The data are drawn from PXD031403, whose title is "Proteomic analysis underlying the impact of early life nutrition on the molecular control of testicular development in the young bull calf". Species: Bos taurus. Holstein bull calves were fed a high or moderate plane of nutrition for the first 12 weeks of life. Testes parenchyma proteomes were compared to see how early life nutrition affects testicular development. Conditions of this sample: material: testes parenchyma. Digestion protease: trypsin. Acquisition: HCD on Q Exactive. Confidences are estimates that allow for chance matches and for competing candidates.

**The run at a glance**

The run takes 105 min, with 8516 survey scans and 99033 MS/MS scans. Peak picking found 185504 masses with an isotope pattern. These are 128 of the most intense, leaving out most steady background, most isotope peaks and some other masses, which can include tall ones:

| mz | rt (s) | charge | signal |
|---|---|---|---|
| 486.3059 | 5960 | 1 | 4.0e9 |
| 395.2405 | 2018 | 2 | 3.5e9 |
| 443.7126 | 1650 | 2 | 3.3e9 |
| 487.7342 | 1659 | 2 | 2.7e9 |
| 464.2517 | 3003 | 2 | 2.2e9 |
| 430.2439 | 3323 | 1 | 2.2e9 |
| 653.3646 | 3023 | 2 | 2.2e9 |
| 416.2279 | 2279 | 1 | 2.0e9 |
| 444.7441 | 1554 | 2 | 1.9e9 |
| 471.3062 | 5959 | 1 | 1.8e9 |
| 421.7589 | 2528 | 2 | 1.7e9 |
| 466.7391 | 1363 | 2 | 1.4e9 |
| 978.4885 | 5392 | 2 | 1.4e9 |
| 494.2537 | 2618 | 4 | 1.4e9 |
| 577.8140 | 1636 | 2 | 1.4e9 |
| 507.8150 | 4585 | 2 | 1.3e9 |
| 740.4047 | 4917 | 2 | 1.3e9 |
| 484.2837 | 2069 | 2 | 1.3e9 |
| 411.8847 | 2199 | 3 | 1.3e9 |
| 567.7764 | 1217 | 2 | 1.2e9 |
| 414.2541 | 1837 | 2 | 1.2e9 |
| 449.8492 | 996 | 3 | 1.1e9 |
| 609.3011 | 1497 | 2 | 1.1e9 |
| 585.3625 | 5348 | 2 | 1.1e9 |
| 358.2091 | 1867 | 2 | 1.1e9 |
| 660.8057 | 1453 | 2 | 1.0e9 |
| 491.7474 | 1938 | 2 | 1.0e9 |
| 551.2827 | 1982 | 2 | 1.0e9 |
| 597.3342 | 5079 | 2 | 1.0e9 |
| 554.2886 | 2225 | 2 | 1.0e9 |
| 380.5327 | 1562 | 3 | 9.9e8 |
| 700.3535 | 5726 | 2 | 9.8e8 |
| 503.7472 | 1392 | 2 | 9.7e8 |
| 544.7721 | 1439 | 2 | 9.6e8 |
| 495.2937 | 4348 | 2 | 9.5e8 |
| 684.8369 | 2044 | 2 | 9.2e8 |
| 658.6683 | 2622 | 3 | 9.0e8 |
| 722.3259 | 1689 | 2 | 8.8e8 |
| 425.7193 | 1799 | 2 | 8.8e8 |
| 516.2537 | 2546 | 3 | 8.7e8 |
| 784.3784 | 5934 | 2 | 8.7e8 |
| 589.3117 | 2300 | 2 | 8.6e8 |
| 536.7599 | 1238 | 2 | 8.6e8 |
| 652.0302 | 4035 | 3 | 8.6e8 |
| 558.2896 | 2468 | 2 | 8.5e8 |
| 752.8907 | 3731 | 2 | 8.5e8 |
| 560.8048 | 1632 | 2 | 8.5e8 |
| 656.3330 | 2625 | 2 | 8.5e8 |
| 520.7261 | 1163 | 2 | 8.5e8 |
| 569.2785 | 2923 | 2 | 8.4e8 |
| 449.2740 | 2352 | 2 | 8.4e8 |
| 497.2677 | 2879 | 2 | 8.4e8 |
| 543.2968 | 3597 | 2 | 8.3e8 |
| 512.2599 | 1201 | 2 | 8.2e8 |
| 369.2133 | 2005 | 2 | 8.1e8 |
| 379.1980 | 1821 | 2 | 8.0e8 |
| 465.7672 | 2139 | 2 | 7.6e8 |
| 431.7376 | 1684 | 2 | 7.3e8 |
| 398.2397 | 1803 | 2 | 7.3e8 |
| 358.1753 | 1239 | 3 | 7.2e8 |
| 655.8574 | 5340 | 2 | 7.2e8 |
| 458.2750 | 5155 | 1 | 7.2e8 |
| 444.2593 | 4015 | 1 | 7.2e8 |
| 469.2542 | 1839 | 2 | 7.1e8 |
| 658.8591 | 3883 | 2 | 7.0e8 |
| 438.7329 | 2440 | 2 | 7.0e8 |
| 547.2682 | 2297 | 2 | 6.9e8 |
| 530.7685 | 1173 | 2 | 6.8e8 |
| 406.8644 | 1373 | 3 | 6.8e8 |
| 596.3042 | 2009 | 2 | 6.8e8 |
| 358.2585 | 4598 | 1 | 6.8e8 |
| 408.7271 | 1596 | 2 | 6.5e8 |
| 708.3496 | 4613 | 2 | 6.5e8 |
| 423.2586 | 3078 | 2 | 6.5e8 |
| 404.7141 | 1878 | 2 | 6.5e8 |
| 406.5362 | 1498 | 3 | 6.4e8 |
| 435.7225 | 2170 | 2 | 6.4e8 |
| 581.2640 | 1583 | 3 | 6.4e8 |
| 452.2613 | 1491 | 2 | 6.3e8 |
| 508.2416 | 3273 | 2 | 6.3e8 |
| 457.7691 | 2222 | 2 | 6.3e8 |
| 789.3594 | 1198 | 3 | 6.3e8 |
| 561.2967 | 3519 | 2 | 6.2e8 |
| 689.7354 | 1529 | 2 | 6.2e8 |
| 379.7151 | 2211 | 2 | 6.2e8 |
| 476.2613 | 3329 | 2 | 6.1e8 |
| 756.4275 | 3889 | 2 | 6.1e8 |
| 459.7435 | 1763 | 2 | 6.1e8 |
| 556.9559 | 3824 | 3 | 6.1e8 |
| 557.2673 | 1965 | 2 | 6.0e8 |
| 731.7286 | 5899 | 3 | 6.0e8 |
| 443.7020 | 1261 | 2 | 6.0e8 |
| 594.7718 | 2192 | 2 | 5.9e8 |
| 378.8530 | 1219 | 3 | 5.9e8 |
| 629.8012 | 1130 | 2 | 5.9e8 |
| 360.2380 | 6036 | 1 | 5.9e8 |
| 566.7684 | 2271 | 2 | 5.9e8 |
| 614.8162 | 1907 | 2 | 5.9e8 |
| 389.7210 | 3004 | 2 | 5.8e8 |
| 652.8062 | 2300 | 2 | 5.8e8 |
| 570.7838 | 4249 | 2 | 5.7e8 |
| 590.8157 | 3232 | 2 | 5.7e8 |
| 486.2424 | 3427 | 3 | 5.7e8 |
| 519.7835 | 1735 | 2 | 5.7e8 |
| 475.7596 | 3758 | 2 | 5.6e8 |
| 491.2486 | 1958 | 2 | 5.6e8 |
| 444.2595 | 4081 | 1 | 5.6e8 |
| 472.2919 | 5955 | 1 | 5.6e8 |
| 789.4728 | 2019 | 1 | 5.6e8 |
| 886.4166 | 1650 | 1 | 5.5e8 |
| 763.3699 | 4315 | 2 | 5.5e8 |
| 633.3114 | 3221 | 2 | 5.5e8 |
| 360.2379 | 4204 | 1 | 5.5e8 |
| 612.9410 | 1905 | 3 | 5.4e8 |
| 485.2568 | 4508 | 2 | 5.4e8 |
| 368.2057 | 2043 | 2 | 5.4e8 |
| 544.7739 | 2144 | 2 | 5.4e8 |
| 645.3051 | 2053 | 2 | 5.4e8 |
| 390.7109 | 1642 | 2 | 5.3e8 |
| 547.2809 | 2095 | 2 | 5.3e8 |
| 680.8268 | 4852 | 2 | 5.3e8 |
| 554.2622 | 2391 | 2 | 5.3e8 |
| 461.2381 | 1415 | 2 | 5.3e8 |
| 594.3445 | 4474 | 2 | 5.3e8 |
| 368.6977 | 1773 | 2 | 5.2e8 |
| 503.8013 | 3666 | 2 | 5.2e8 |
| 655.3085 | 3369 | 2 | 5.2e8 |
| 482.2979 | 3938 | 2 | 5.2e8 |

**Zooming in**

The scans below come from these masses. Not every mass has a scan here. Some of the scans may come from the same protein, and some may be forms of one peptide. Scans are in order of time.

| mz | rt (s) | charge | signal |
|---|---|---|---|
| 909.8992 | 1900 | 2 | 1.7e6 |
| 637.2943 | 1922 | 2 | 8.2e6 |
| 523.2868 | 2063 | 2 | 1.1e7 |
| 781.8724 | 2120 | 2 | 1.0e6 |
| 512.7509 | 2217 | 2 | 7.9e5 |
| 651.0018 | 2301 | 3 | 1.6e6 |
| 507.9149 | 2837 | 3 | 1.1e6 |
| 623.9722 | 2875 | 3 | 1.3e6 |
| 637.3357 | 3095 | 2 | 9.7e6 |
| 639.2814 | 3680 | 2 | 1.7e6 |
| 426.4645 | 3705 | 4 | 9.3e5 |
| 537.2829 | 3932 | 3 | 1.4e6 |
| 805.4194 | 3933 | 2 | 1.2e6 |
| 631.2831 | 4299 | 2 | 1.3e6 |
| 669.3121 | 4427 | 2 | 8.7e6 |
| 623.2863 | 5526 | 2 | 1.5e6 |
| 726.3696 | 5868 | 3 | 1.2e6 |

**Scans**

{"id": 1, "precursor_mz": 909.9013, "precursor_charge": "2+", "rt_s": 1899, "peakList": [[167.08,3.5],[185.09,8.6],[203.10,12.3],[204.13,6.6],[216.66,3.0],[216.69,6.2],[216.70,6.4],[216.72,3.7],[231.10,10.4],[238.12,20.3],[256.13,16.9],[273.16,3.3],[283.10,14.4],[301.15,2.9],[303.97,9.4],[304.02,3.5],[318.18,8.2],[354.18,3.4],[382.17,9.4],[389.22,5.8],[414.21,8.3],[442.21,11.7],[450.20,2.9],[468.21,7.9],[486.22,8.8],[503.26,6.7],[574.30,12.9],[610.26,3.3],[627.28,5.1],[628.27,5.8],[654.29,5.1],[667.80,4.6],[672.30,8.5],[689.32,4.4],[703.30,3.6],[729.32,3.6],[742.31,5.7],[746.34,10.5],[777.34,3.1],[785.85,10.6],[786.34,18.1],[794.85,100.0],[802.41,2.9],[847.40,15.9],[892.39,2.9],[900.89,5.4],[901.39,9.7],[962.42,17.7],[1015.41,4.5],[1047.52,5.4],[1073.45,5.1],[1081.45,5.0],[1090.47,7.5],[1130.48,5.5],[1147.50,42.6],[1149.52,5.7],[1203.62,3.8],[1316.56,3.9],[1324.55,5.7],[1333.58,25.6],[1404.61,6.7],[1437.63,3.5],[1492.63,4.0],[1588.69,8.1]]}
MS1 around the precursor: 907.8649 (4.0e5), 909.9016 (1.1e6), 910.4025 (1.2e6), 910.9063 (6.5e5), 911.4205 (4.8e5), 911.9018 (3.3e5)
Proposed sequence: TEPSAWGQDTGDANANGK - almost certain, 99%
Source protein: Metadherin (MTDH, A0A3Q1MQI0)
Explained peaks: int. PS-H2O at 167.08, int. PS at 185.09, a2 at 203.10, y2 at 204.13, b2 at 231.10, int. PSA-H2O at 238.12, int. PSA at 256.13, y3-NH3 at 301.15, y3 at 318.18, y4 at 389.22, int. PSAW at 442.21, b5-H2O at 468.21, b5 at 486.22, y5 at 503.26, y6 at 574.30, b6-H2O at 654.29, b6 at 672.30, y7 at 689.32, b7 at 729.32, y8 at 746.34, y16-H2O(2+) at 785.85, y16-NH3(2+) at 786.34, y16(2+) at 794.85, y9 at 847.40, prec-H2O(2+) at 900.89, prec-NH3(2+) at 901.39, y10 at 962.42, b10 at 1073.45, y11 at 1090.47, b11 at 1130.48, y12 at 1147.50, y13 at 1333.58, y14 at 1404.61, y16 at 1588.69

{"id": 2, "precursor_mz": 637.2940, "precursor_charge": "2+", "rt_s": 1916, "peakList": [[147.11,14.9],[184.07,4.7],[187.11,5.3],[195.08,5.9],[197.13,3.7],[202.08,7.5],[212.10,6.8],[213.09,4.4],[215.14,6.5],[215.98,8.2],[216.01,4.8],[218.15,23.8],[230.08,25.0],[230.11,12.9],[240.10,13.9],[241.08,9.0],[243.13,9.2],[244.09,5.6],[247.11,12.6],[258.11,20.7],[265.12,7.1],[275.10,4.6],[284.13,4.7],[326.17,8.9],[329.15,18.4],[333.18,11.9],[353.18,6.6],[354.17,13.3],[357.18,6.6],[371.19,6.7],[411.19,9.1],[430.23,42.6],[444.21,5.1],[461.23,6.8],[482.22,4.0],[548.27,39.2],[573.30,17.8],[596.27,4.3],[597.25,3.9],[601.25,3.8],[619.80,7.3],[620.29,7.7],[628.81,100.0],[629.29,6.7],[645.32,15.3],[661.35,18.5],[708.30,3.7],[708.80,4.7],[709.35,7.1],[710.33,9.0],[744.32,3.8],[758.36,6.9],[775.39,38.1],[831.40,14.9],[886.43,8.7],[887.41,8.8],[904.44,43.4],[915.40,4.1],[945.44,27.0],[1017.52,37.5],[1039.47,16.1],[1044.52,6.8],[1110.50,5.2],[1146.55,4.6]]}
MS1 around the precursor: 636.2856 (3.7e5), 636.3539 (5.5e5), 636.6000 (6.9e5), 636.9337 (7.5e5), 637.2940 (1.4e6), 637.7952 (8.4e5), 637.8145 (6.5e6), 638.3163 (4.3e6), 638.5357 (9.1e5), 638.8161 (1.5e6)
Proposed sequence: NDVNWSQPGEK - almost certain, 99%
Source protein: Phosphatidylinositol binding clathrin assembly protein (PICALM, F1N605)
Explained peaks: y1 at 147.11, a2 at 202.08, b2 at 230.08, int. PGE at 284.13, b3 at 329.15, y3 at 333.18, y4 at 430.23, y6 at 645.32, y7 at 831.40, y8 at 945.44, y9 at 1044.52

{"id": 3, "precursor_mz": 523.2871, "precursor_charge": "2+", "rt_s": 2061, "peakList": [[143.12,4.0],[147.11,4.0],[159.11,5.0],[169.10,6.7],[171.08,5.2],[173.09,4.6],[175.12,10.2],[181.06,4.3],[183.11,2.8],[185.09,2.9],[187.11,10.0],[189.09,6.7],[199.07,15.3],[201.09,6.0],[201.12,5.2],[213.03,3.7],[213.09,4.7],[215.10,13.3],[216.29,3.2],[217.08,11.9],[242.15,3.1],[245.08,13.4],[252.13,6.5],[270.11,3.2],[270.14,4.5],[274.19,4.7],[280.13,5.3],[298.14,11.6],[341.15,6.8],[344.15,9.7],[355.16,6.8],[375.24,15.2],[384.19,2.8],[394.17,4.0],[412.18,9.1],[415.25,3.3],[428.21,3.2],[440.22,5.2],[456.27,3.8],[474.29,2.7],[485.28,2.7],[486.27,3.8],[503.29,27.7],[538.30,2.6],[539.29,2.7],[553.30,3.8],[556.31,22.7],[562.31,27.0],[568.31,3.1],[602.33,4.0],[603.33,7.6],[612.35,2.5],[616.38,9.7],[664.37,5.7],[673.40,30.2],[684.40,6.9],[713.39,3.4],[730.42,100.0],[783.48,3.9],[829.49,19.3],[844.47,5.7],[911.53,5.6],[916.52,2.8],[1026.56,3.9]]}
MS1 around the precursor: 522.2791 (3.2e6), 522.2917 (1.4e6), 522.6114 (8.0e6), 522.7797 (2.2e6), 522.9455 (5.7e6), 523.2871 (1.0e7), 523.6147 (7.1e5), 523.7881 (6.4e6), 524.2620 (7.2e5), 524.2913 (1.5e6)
Proposed sequence: ESVGGLQTVR - almost certain, 99%
Source protein: Antigen peptide transporter 2 (TAP2, Q32S33)
Explained peaks: int. SV-CO at 159.11, int. SV-H2O at 169.10, y1 at 175.12, int. TV-H2O at 183.11, int. SV at 187.11, a2 at 189.09, b2-H2O at 199.07, int. TV at 201.12, b2 at 217.08, int. LQ at 242.15, y2 at 274.19, b3-H2O at 298.14, b4-H2O at 355.16, y3 at 375.24, y8(2+) at 415.25, y4-H2O at 485.28, y4-NH3 at 486.27, y4 at 503.29, y5 at 616.38, y6 at 673.40, y7-NH3 at 713.39, y7 at 730.42, y8 at 829.49, y9 at 916.52

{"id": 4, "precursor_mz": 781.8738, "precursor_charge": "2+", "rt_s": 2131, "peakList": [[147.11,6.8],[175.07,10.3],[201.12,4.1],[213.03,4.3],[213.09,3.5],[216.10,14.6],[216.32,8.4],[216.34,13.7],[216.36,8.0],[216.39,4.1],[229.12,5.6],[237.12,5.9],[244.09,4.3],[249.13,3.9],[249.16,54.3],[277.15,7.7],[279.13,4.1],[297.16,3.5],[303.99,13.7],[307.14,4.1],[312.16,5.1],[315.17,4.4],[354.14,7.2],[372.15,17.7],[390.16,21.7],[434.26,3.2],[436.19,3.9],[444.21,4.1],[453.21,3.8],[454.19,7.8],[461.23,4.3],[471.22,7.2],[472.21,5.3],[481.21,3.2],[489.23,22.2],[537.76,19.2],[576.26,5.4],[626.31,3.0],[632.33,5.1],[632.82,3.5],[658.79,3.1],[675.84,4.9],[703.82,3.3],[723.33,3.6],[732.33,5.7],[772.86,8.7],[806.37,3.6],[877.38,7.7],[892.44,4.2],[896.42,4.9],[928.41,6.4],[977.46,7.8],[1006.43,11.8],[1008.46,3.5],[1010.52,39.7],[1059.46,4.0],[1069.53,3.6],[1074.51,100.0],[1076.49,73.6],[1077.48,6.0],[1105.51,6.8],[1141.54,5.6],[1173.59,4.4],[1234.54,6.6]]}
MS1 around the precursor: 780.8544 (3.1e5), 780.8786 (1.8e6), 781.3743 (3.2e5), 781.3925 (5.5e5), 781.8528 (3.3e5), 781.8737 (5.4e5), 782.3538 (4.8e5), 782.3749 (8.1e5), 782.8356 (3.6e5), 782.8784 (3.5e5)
Proposed sequence: SSSQVPPM[+15.9949]LQETDK - highly likely, 90%
Source protein: Metadherin (MTDH, A0A3Q1MQI0)
Explained peaks: y1 at 147.11, b2 at 175.07, b3-H2O at 244.09, int. SQV-H2O at 297.16, int. SQV at 315.17, b4-H2O at 372.15, b4 at 390.16, b5-H2O at 471.22, b5-NH3 at 472.21, b5 at 489.23, y9(2+) at 537.76, prec-H2O(2+) at 772.86, y8 at 977.46, y9-CH4SO at 1010.52, y9 at 1074.51, y10 at 1173.59

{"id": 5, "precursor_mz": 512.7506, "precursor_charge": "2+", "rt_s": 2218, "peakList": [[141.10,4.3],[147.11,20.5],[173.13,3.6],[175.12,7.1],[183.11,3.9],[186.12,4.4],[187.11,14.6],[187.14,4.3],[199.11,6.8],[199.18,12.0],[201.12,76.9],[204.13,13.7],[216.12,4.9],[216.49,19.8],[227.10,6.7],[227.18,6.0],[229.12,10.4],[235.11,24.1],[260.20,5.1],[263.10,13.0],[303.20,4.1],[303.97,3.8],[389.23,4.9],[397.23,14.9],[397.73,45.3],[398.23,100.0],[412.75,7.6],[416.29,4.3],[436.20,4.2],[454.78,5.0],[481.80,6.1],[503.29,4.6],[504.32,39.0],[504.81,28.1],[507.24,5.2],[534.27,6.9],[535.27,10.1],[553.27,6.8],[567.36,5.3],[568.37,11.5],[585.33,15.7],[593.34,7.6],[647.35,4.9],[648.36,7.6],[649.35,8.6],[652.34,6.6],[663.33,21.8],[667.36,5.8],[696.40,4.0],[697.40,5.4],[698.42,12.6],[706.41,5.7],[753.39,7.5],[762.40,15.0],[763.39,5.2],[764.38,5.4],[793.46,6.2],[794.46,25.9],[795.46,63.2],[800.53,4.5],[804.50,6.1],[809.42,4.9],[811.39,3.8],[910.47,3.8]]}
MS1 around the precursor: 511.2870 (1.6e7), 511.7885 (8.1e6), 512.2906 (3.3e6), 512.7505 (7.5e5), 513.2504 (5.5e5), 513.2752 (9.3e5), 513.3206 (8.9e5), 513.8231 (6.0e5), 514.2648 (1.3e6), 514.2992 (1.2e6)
Proposed sequence: DFVGVDSTGK - almost certain, 99%
Source protein: Translation initiation factor eIF2B subunit gamma (EIF2B3, A5PJI7)
Explained peaks: y1 at 147.11, y2-H2O at 186.12, y2-NH3 at 187.11, y2 at 204.13, a2 at 235.11, b2 at 263.10, y5 at 507.24, y7 at 663.33, y8 at 762.40

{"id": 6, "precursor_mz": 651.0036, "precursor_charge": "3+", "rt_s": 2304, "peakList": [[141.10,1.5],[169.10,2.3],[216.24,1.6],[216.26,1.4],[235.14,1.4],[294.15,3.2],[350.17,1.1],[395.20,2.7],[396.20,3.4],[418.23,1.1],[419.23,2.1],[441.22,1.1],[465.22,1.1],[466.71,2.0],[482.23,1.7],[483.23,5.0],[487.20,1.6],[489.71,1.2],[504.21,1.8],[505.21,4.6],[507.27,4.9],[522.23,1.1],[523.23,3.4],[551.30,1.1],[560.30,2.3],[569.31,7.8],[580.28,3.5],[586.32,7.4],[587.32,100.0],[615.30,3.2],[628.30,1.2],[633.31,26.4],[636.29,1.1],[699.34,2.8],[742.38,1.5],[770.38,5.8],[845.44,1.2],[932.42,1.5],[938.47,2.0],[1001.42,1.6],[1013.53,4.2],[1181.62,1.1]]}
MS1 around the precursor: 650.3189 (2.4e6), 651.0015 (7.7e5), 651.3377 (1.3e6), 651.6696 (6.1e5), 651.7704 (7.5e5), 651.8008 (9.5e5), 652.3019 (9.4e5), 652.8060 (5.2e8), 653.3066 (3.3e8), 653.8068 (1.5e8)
Proposed sequence: REEAAAAAPAPAADDQGVLK - highly likely, 90%
Source protein: Metadherin (MTDH, A0A3Q1MQI0)
Explained peaks: b7(2+) at 350.17, y10(2+) at 507.27, b6 at 628.30, b7 at 699.34, a8 at 742.38, b8 at 770.38, y8 at 845.44, b10 at 938.47, y10 at 1013.53, y12 at 1181.62

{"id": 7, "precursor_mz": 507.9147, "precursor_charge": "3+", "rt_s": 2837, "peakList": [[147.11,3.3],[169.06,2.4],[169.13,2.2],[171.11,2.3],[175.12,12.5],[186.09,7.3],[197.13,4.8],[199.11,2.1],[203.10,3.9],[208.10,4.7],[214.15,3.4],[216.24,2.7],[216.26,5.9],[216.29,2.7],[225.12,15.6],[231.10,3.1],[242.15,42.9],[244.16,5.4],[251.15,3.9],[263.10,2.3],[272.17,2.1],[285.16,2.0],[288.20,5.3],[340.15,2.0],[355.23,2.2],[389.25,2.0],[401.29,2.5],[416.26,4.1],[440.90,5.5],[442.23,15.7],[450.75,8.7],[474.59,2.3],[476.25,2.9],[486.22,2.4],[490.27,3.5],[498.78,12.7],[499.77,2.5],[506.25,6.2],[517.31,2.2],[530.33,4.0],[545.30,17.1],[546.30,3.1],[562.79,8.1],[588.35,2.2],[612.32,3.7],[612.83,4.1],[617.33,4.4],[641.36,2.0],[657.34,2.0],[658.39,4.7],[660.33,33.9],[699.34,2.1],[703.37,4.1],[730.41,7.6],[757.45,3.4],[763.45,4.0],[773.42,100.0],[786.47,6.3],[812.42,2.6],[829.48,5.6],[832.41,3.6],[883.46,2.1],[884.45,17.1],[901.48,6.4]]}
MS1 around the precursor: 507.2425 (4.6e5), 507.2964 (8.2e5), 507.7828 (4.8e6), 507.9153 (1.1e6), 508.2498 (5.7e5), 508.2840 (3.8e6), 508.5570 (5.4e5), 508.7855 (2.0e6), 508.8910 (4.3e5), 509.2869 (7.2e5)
Proposed sequence: AASGFNAAEDAQTLR - highly likely, 90%
Source protein: Annexin A4 (ANXA4, P13214)
Explained peaks: y1 at 175.12, y2 at 288.20, y3 at 389.25, y4 at 517.31, y5 at 588.35, y6 at 703.37, y7 at 832.41
Another precursor seems to contribute: LQIDEQLR (2+), giving b2 at 242.15, b3 at 355.23, y3 at 416.26, y4 at 545.30, y5 at 660.33, y6 at 773.42, y7 at 901.48

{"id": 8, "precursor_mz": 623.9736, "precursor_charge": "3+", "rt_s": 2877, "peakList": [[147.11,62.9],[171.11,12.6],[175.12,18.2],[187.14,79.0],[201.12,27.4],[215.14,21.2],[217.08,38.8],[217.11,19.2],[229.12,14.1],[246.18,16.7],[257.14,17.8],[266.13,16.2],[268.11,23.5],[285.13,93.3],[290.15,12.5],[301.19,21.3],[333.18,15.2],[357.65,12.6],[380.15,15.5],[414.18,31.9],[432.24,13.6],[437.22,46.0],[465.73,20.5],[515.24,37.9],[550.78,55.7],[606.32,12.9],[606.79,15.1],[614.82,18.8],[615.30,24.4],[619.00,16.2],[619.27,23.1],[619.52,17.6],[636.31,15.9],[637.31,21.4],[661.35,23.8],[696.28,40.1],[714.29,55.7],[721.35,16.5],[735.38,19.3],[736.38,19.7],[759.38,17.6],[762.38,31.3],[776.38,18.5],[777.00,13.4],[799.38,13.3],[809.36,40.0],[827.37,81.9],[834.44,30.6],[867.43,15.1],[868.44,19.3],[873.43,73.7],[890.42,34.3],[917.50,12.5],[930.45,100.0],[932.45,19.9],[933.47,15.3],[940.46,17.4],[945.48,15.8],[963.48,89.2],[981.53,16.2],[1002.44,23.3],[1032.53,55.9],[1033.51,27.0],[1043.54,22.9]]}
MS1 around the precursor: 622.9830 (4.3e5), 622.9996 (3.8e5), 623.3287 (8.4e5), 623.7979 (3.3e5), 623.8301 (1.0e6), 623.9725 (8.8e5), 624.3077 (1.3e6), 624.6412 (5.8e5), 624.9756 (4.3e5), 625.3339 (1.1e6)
Proposed sequence: HM[+15.9949]VGADSLIGPDTQVGEK - almost certain, 99%
Source protein: Translation initiation factor eIF2B subunit gamma (EIF2B3, A5PJI7)
Explained peaks: y1 at 147.11, y3 at 333.18, b7(2+) at 357.65, y4 at 432.24, y8(2+) at 437.22, y9(2+) at 465.73, y6 at 661.35, b7-H2O at 696.28, b7 at 714.29, y7 at 776.38, a8 at 799.38, b8-H2O at 809.36, b8 at 827.37, y8 at 873.43, y9 at 930.45, b9 at 940.46, y10 at 1043.54

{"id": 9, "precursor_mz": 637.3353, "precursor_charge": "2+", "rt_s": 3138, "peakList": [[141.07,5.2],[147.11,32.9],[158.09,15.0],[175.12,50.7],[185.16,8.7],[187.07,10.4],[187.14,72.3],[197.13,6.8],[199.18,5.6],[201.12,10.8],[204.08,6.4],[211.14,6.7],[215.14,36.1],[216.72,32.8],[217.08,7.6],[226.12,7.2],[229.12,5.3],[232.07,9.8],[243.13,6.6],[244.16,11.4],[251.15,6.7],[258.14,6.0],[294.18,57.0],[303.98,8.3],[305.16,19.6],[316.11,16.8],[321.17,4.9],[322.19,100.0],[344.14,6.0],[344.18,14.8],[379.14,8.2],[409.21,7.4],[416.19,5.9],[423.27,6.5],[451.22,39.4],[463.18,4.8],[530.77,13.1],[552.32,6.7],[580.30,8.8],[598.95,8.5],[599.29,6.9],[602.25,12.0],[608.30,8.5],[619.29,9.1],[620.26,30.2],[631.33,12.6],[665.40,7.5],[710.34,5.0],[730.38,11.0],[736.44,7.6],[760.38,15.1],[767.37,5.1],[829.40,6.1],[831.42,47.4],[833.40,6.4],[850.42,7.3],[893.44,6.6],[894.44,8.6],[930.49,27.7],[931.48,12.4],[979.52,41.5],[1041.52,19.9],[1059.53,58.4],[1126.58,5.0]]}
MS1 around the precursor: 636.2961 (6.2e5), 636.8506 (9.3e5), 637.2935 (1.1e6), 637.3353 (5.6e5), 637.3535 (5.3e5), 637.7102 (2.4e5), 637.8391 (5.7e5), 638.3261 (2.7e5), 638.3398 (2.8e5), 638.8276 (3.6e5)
Proposed sequence: TIEVAEEEVVR - almost certain, 99%
Source protein: Metadherin (MTDH, A0A3Q1MQI0)
Explained peaks: y1-NH3 at 158.09, y1 at 175.12, a2 at 187.14, b2-H2O at 197.13, b2 at 215.14, b3 at 344.18, y5 at 631.33, y6 at 760.38, y7 at 831.42, y8 at 930.49, y9-H2O at 1041.52, y9 at 1059.53

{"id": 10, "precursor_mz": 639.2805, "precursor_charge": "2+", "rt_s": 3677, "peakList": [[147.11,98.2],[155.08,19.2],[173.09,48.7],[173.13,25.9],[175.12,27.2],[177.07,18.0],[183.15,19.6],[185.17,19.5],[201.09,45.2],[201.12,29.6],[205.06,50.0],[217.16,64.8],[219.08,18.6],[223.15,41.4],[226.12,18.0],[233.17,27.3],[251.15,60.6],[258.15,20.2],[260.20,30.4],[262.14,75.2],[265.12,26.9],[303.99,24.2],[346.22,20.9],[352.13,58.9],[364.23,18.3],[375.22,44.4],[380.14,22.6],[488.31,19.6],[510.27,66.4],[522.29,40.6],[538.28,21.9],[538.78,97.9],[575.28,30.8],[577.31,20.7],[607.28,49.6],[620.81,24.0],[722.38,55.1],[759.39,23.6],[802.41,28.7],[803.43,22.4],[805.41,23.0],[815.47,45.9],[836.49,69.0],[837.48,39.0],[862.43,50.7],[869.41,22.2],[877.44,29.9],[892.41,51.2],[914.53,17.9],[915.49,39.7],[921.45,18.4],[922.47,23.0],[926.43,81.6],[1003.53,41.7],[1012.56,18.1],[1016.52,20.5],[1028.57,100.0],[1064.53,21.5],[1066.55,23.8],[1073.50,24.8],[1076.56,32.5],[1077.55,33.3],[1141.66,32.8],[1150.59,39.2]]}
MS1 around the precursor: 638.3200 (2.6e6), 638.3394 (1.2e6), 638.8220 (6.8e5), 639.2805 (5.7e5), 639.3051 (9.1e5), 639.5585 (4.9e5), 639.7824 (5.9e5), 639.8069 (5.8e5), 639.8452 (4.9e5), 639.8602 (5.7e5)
Proposed sequence: M[+15.9949]GFGM[+15.9949]AEFLDK - almost certain, 99%
Source protein: Squalene synthase (FDFT1, Q32KR6)
Explained peaks: y1 at 147.11, a2 at 177.07, b2 at 205.06, y2 at 262.14, b3 at 352.13, y3 at 375.22, y4 at 522.29, prec-CH4SO(2+) at 607.28, y6 at 722.38, y7-CH4SO at 805.41, y8-CH4SO at 862.43, y7 at 869.41, y8 at 926.43, y9 at 1073.50

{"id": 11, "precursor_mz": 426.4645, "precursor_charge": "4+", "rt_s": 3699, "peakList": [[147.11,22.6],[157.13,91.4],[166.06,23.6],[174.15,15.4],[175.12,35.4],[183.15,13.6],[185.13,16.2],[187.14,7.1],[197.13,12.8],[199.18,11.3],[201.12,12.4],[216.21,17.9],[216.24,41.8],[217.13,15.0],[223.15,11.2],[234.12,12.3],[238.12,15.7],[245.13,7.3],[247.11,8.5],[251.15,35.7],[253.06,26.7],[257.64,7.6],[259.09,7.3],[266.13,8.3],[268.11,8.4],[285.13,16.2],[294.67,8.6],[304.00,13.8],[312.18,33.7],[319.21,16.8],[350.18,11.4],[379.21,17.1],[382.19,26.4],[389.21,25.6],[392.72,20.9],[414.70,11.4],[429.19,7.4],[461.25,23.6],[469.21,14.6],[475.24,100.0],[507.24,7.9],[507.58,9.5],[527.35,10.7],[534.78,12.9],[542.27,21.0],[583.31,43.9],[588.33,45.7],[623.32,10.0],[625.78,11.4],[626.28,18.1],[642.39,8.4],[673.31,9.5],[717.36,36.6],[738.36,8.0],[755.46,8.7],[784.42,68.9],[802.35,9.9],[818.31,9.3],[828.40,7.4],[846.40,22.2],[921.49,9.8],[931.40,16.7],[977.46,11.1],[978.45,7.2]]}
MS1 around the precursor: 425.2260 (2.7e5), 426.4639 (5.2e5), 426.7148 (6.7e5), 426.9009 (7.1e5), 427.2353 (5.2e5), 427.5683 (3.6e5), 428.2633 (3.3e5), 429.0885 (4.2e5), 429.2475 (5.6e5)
Proposed sequence: AIIHQYMEEIYHR - almost certain, 99%
Source protein: Squalene synthase (FDFT1, Q32KR6)
Explained peaks: a2 at 157.13, y1 at 175.12, b2 at 185.13, y3(2+) at 238.12, y4(2+) at 294.67, y2 at 312.18, y5-H2O(2+) at 350.18, int. IHQ at 379.21, y6-H2O(2+) at 414.70, y10(3+) at 469.21, y3 at 475.24, int. IHQY at 542.27, y4 at 588.33, y9-H2O(2+) at 625.78, y9-NH3(2+) at 626.28, y5 at 717.36, y6-H2O at 828.40, y6 at 846.40, y7 at 977.46

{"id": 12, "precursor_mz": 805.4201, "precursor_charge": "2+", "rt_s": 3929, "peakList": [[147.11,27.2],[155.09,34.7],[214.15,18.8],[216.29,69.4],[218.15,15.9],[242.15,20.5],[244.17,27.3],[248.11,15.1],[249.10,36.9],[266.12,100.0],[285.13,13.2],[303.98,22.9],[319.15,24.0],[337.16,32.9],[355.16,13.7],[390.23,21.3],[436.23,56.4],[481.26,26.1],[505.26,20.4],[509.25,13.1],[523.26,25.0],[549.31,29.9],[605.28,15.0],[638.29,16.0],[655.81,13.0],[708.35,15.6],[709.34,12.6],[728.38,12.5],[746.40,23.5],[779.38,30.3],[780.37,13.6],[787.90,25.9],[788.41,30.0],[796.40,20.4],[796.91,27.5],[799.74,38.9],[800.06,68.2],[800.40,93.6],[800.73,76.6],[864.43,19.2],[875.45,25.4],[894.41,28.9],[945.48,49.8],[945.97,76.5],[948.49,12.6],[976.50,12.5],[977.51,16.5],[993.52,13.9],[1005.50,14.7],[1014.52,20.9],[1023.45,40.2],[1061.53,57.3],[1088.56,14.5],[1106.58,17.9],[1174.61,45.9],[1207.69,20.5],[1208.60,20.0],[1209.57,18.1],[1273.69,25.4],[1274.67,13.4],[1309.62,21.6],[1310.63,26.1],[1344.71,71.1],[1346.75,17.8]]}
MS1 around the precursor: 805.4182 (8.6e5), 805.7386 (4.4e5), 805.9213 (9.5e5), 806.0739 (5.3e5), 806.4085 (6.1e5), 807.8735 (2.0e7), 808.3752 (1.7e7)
Proposed sequence: HQAVLWEIQDATAK - almost certain, 99%
Source protein: Antigen peptide transporter 2 (TAP2, Q32S33)
Explained peaks: y1 at 147.11, y2 at 218.15, b2-H2O at 248.11, b2-NH3 at 249.10, b2 at 266.12, b3-H2O at 319.15, b3 at 337.16, y4 at 390.23, b4 at 436.23, y5 at 505.26, b5 at 549.31, y7 at 746.40, prec-NH3(2+) at 796.91, b7 at 864.43, y8 at 875.45, b8 at 977.51, y9 at 1061.53, b9-NH3 at 1088.56, y10 at 1174.61, y11 at 1273.69, y12 at 1344.71
Another precursor seems to contribute: QLFHPEQLITGKEDAANNYAR (3+), giving b2 at 242.15, y4 at 523.26, y6 at 708.35, y7 at 779.38, y8 at 894.41, b8 at 993.52, y9 at 1023.45

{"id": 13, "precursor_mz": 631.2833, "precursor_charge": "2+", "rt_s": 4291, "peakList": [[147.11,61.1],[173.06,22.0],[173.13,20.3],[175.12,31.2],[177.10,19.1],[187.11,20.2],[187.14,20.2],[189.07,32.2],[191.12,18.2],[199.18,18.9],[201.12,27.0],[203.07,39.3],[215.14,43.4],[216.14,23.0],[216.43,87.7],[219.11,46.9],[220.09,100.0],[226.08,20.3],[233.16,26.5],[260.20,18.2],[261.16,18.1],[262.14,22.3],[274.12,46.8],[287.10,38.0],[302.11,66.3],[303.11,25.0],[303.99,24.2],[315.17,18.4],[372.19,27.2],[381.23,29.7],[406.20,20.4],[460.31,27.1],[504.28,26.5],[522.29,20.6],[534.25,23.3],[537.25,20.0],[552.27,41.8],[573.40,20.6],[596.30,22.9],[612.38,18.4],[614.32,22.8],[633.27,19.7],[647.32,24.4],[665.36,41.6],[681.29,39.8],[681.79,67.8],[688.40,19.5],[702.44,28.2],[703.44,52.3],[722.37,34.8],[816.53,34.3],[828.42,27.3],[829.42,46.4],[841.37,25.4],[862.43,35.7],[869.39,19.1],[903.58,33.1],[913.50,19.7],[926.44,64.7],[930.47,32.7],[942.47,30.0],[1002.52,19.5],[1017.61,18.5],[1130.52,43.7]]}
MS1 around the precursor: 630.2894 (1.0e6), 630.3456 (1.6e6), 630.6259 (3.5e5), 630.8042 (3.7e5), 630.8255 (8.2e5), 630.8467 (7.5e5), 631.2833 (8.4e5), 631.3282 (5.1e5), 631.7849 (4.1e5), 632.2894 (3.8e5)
Relative to scan 10, the neutral mass is about 15.99 Da lighter. The peaks in common include scan 10's y1, y2, y4, y6 and y8. Shifted by that mass: scan 10's b2 to 189.07.
Proposed sequence: MGFGM[+15.9949]AEFLDK - almost certain, 99%
Source protein: Squalene synthase (FDFT1, Q32KR6)
Explained peaks: y1 at 147.11, b2 at 189.07, y2 at 262.14, y4-H2O at 504.28, y4 at 522.29, y9(2+) at 537.25, y6 at 722.37, y8-CH4SO at 862.43, y8 at 926.44, y10 at 1130.52

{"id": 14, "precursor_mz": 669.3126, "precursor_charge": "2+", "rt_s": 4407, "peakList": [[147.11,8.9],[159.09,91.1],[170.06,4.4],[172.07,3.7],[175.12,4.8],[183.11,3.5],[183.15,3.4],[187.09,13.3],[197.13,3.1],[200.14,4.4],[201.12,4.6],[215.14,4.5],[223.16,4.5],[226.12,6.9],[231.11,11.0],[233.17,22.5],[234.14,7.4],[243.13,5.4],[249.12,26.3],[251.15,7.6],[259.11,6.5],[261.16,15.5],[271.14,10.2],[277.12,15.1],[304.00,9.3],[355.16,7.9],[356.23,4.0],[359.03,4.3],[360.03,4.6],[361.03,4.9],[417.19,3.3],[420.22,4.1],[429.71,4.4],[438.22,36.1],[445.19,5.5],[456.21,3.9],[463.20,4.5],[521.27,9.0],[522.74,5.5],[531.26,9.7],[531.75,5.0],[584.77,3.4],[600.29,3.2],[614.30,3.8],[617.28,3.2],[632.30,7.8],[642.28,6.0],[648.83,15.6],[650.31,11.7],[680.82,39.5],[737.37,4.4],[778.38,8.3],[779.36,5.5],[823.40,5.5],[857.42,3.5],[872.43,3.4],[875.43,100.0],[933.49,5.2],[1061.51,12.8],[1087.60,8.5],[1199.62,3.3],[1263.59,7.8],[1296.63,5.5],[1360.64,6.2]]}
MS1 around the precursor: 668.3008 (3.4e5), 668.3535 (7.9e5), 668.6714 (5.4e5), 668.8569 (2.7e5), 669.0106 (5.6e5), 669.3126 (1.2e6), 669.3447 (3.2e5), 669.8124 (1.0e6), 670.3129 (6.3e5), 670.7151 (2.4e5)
Proposed sequence: EFWPQETWSK - almost certain, 99%
Source protein: Squalene synthase (FDFT1, Q32KR6)
Explained peaks: y1 at 147.11, W immonium at 159.09, int. PQ at 226.12, y2 at 234.14, a2 at 249.12, b2-H2O at 259.11, b2 at 277.12, int. PQE at 355.16, y3 at 420.22, y7-NH3(2+) at 429.71, y7(2+) at 438.22, b3-H2O at 445.19, int. PQET at 456.21, b3 at 463.20, y4 at 521.27, y8-NH3(2+) at 522.74, y8(2+) at 531.26, y5-H2O at 632.30, y5 at 650.31, y6 at 778.38, y7-H2O at 857.42, y7 at 875.43, y8 at 1061.51

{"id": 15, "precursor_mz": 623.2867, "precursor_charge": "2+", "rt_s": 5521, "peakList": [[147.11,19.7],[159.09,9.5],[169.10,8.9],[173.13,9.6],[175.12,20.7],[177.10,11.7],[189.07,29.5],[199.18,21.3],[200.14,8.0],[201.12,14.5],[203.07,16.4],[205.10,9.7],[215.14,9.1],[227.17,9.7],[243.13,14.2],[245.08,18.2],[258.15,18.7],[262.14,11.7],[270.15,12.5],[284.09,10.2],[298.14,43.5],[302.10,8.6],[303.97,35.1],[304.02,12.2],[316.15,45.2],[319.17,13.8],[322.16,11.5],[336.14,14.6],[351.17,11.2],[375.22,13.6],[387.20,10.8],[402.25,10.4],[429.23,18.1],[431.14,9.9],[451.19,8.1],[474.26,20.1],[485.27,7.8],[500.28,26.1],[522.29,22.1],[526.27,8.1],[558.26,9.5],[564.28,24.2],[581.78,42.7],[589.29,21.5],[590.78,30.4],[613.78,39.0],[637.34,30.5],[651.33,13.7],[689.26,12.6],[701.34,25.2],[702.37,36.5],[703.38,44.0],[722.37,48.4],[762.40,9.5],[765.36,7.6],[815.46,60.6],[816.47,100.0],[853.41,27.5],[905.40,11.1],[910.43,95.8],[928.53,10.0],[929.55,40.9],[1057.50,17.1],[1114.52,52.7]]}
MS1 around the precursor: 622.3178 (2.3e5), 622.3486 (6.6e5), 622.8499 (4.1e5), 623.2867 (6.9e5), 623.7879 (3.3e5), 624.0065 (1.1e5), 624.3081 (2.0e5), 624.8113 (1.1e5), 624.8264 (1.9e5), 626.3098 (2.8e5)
Relative to scan 13, this peptide measures about 15.99 Da lighter. The peaks in common include that scan's b2, y1, y2, y4 and y6. Moved by the same mass: that scan's y8 to 910.43, y10 to 1114.52.
Proposed sequence: MGFGMAEFLDK - almost certain, 99%
Source protein: Squalene synthase (FDFT1, Q32KR6)
Explained peaks: y1 at 147.11, b2 at 189.07, y2 at 262.14, b3 at 336.14, y3 at 375.22, y4 at 522.29, y5 at 651.33, y6 at 722.37, y7 at 853.41, y8 at 910.43, y9 at 1057.50, y10 at 1114.52
Another precursor seems to contribute: DSLIIIDELGR (2+), giving y1 at 175.12, b2 at 203.07, b3 at 316.15, b4 at 429.23, y4 at 474.26, y5 at 589.29, y6 at 702.37, y7 at 815.46

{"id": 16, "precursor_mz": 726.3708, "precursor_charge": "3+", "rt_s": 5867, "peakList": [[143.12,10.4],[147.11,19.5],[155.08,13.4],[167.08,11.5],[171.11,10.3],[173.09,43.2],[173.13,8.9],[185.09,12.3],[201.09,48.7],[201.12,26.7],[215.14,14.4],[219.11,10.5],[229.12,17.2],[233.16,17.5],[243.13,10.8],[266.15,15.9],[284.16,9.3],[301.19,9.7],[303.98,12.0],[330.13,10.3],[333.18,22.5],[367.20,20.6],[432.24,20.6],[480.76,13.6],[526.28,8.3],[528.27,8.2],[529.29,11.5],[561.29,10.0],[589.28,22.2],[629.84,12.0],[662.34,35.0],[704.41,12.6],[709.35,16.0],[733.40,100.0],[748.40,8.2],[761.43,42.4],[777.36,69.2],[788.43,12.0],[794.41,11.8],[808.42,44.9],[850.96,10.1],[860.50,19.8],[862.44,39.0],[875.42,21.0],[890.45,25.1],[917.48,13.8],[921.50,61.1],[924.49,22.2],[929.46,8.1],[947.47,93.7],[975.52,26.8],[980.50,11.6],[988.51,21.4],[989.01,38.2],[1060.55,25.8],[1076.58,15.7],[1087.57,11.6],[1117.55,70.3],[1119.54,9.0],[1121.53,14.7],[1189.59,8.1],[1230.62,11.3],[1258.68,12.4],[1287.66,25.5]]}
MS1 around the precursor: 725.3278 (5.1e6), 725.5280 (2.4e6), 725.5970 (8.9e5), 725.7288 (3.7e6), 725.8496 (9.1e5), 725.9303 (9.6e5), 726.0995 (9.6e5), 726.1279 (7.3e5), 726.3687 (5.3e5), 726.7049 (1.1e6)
Proposed sequence: AEEFIRELELGLDTEVGEK - almost certain, 99%
Source protein: Antigen peptide transporter 2 (TAP2, Q32S33)
Explained peaks: int. LG-CO at 143.12, y1 at 147.11, int. LG at 171.11, a2 at 173.09, b2 at 201.09, int. LD-CO at 201.12, int. LD at 229.12, int. EL at 243.13, b3 at 330.13, y3 at 333.18, y4 at 432.24, int. RELE at 528.27, y5 at 561.29, y6 at 662.34, y7 at 777.36, y14(2+) at 794.41, y15(2+) at 850.96, b7 at 875.42, y8 at 890.45, y16(2+) at 924.49, y9-H2O at 929.46, y9 at 947.47, y17-NH3(2+) at 980.50, b8 at 988.51, y17(2+) at 989.01, y10 at 1060.55, b9 at 1117.55, y11 at 1189.59, b10 at 1230.62, b11 at 1287.66
Another precursor seems to contribute: TLHVEEVIPSVIEPSFGLGR (3+), giving b2 at 215.14, b6 at 709.35, y7 at 733.40, b7 at 808.42, y8 at 862.44, b8 at 921.50, y9 at 975.52, y12 at 1258.68

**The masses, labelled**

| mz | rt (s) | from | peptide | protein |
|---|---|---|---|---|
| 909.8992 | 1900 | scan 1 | TEPSAWGQDTGDANANGK | MTDH |
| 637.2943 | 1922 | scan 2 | NDVNWSQPGEK | PICALM |
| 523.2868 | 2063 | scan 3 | ESVGGLQTVR | TAP2 |
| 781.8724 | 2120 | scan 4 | SSSQVPPM[+15.9949]LQETDK | MTDH |
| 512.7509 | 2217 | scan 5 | DFVGVDSTGK | EIF2B3 |
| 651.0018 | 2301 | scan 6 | REEAAAAAPAPAADDQGVLK | MTDH |
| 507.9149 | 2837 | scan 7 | AASGFNAAEDAQTLR | ANXA4 |
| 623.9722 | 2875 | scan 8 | HM[+15.9949]VGADSLIGPDTQVGEK | EIF2B3 |
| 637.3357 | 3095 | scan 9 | TIEVAEEEVVR | MTDH |
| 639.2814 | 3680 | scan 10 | M[+15.9949]GFGM[+15.9949]AEFLDK | FDFT1 |
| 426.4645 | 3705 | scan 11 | AIIHQYMEEIYHR | FDFT1 |
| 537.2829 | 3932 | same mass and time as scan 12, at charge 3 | HQAVLWEIQDATAK | TAP2 |
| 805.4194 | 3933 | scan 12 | HQAVLWEIQDATAK | TAP2 |
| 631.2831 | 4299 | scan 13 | MGFGM[+15.9949]AEFLDK | FDFT1 |
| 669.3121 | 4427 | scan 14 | EFWPQETWSK | FDFT1 |
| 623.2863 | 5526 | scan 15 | MGFGMAEFLDK | FDFT1 |
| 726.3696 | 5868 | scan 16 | AEEFIRELELGLDTEVGEK | TAP2 |

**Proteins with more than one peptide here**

- Scans 1, 4, 6 and 9: 4 peptides of Metadherin (MTDH, A0A3Q1MQI0). These scans cover residues 89-108, 133-143, 318-335 and 563-576 of its 613 residues.
- Scans 3, 12 and 16: 3 peptides of Antigen peptide transporter 2 (TAP2, Q32S33). These scans cover residues 305-318, 325-334 and 576-594 of its 711 residues.
- Scans 5 and 8: 2 peptides of Translation initiation factor eIF2B subunit gamma (EIF2B3, A5PJI7). These scans cover residues 157-166 and 351-368 of its 452 residues.
- Scans 10, 11, 13, 14 and 15: 3 peptides of Squalene synthase (FDFT1, Q32KR6). These scans cover residues 150-160, 229-238 and 336-348 of its 417 residues.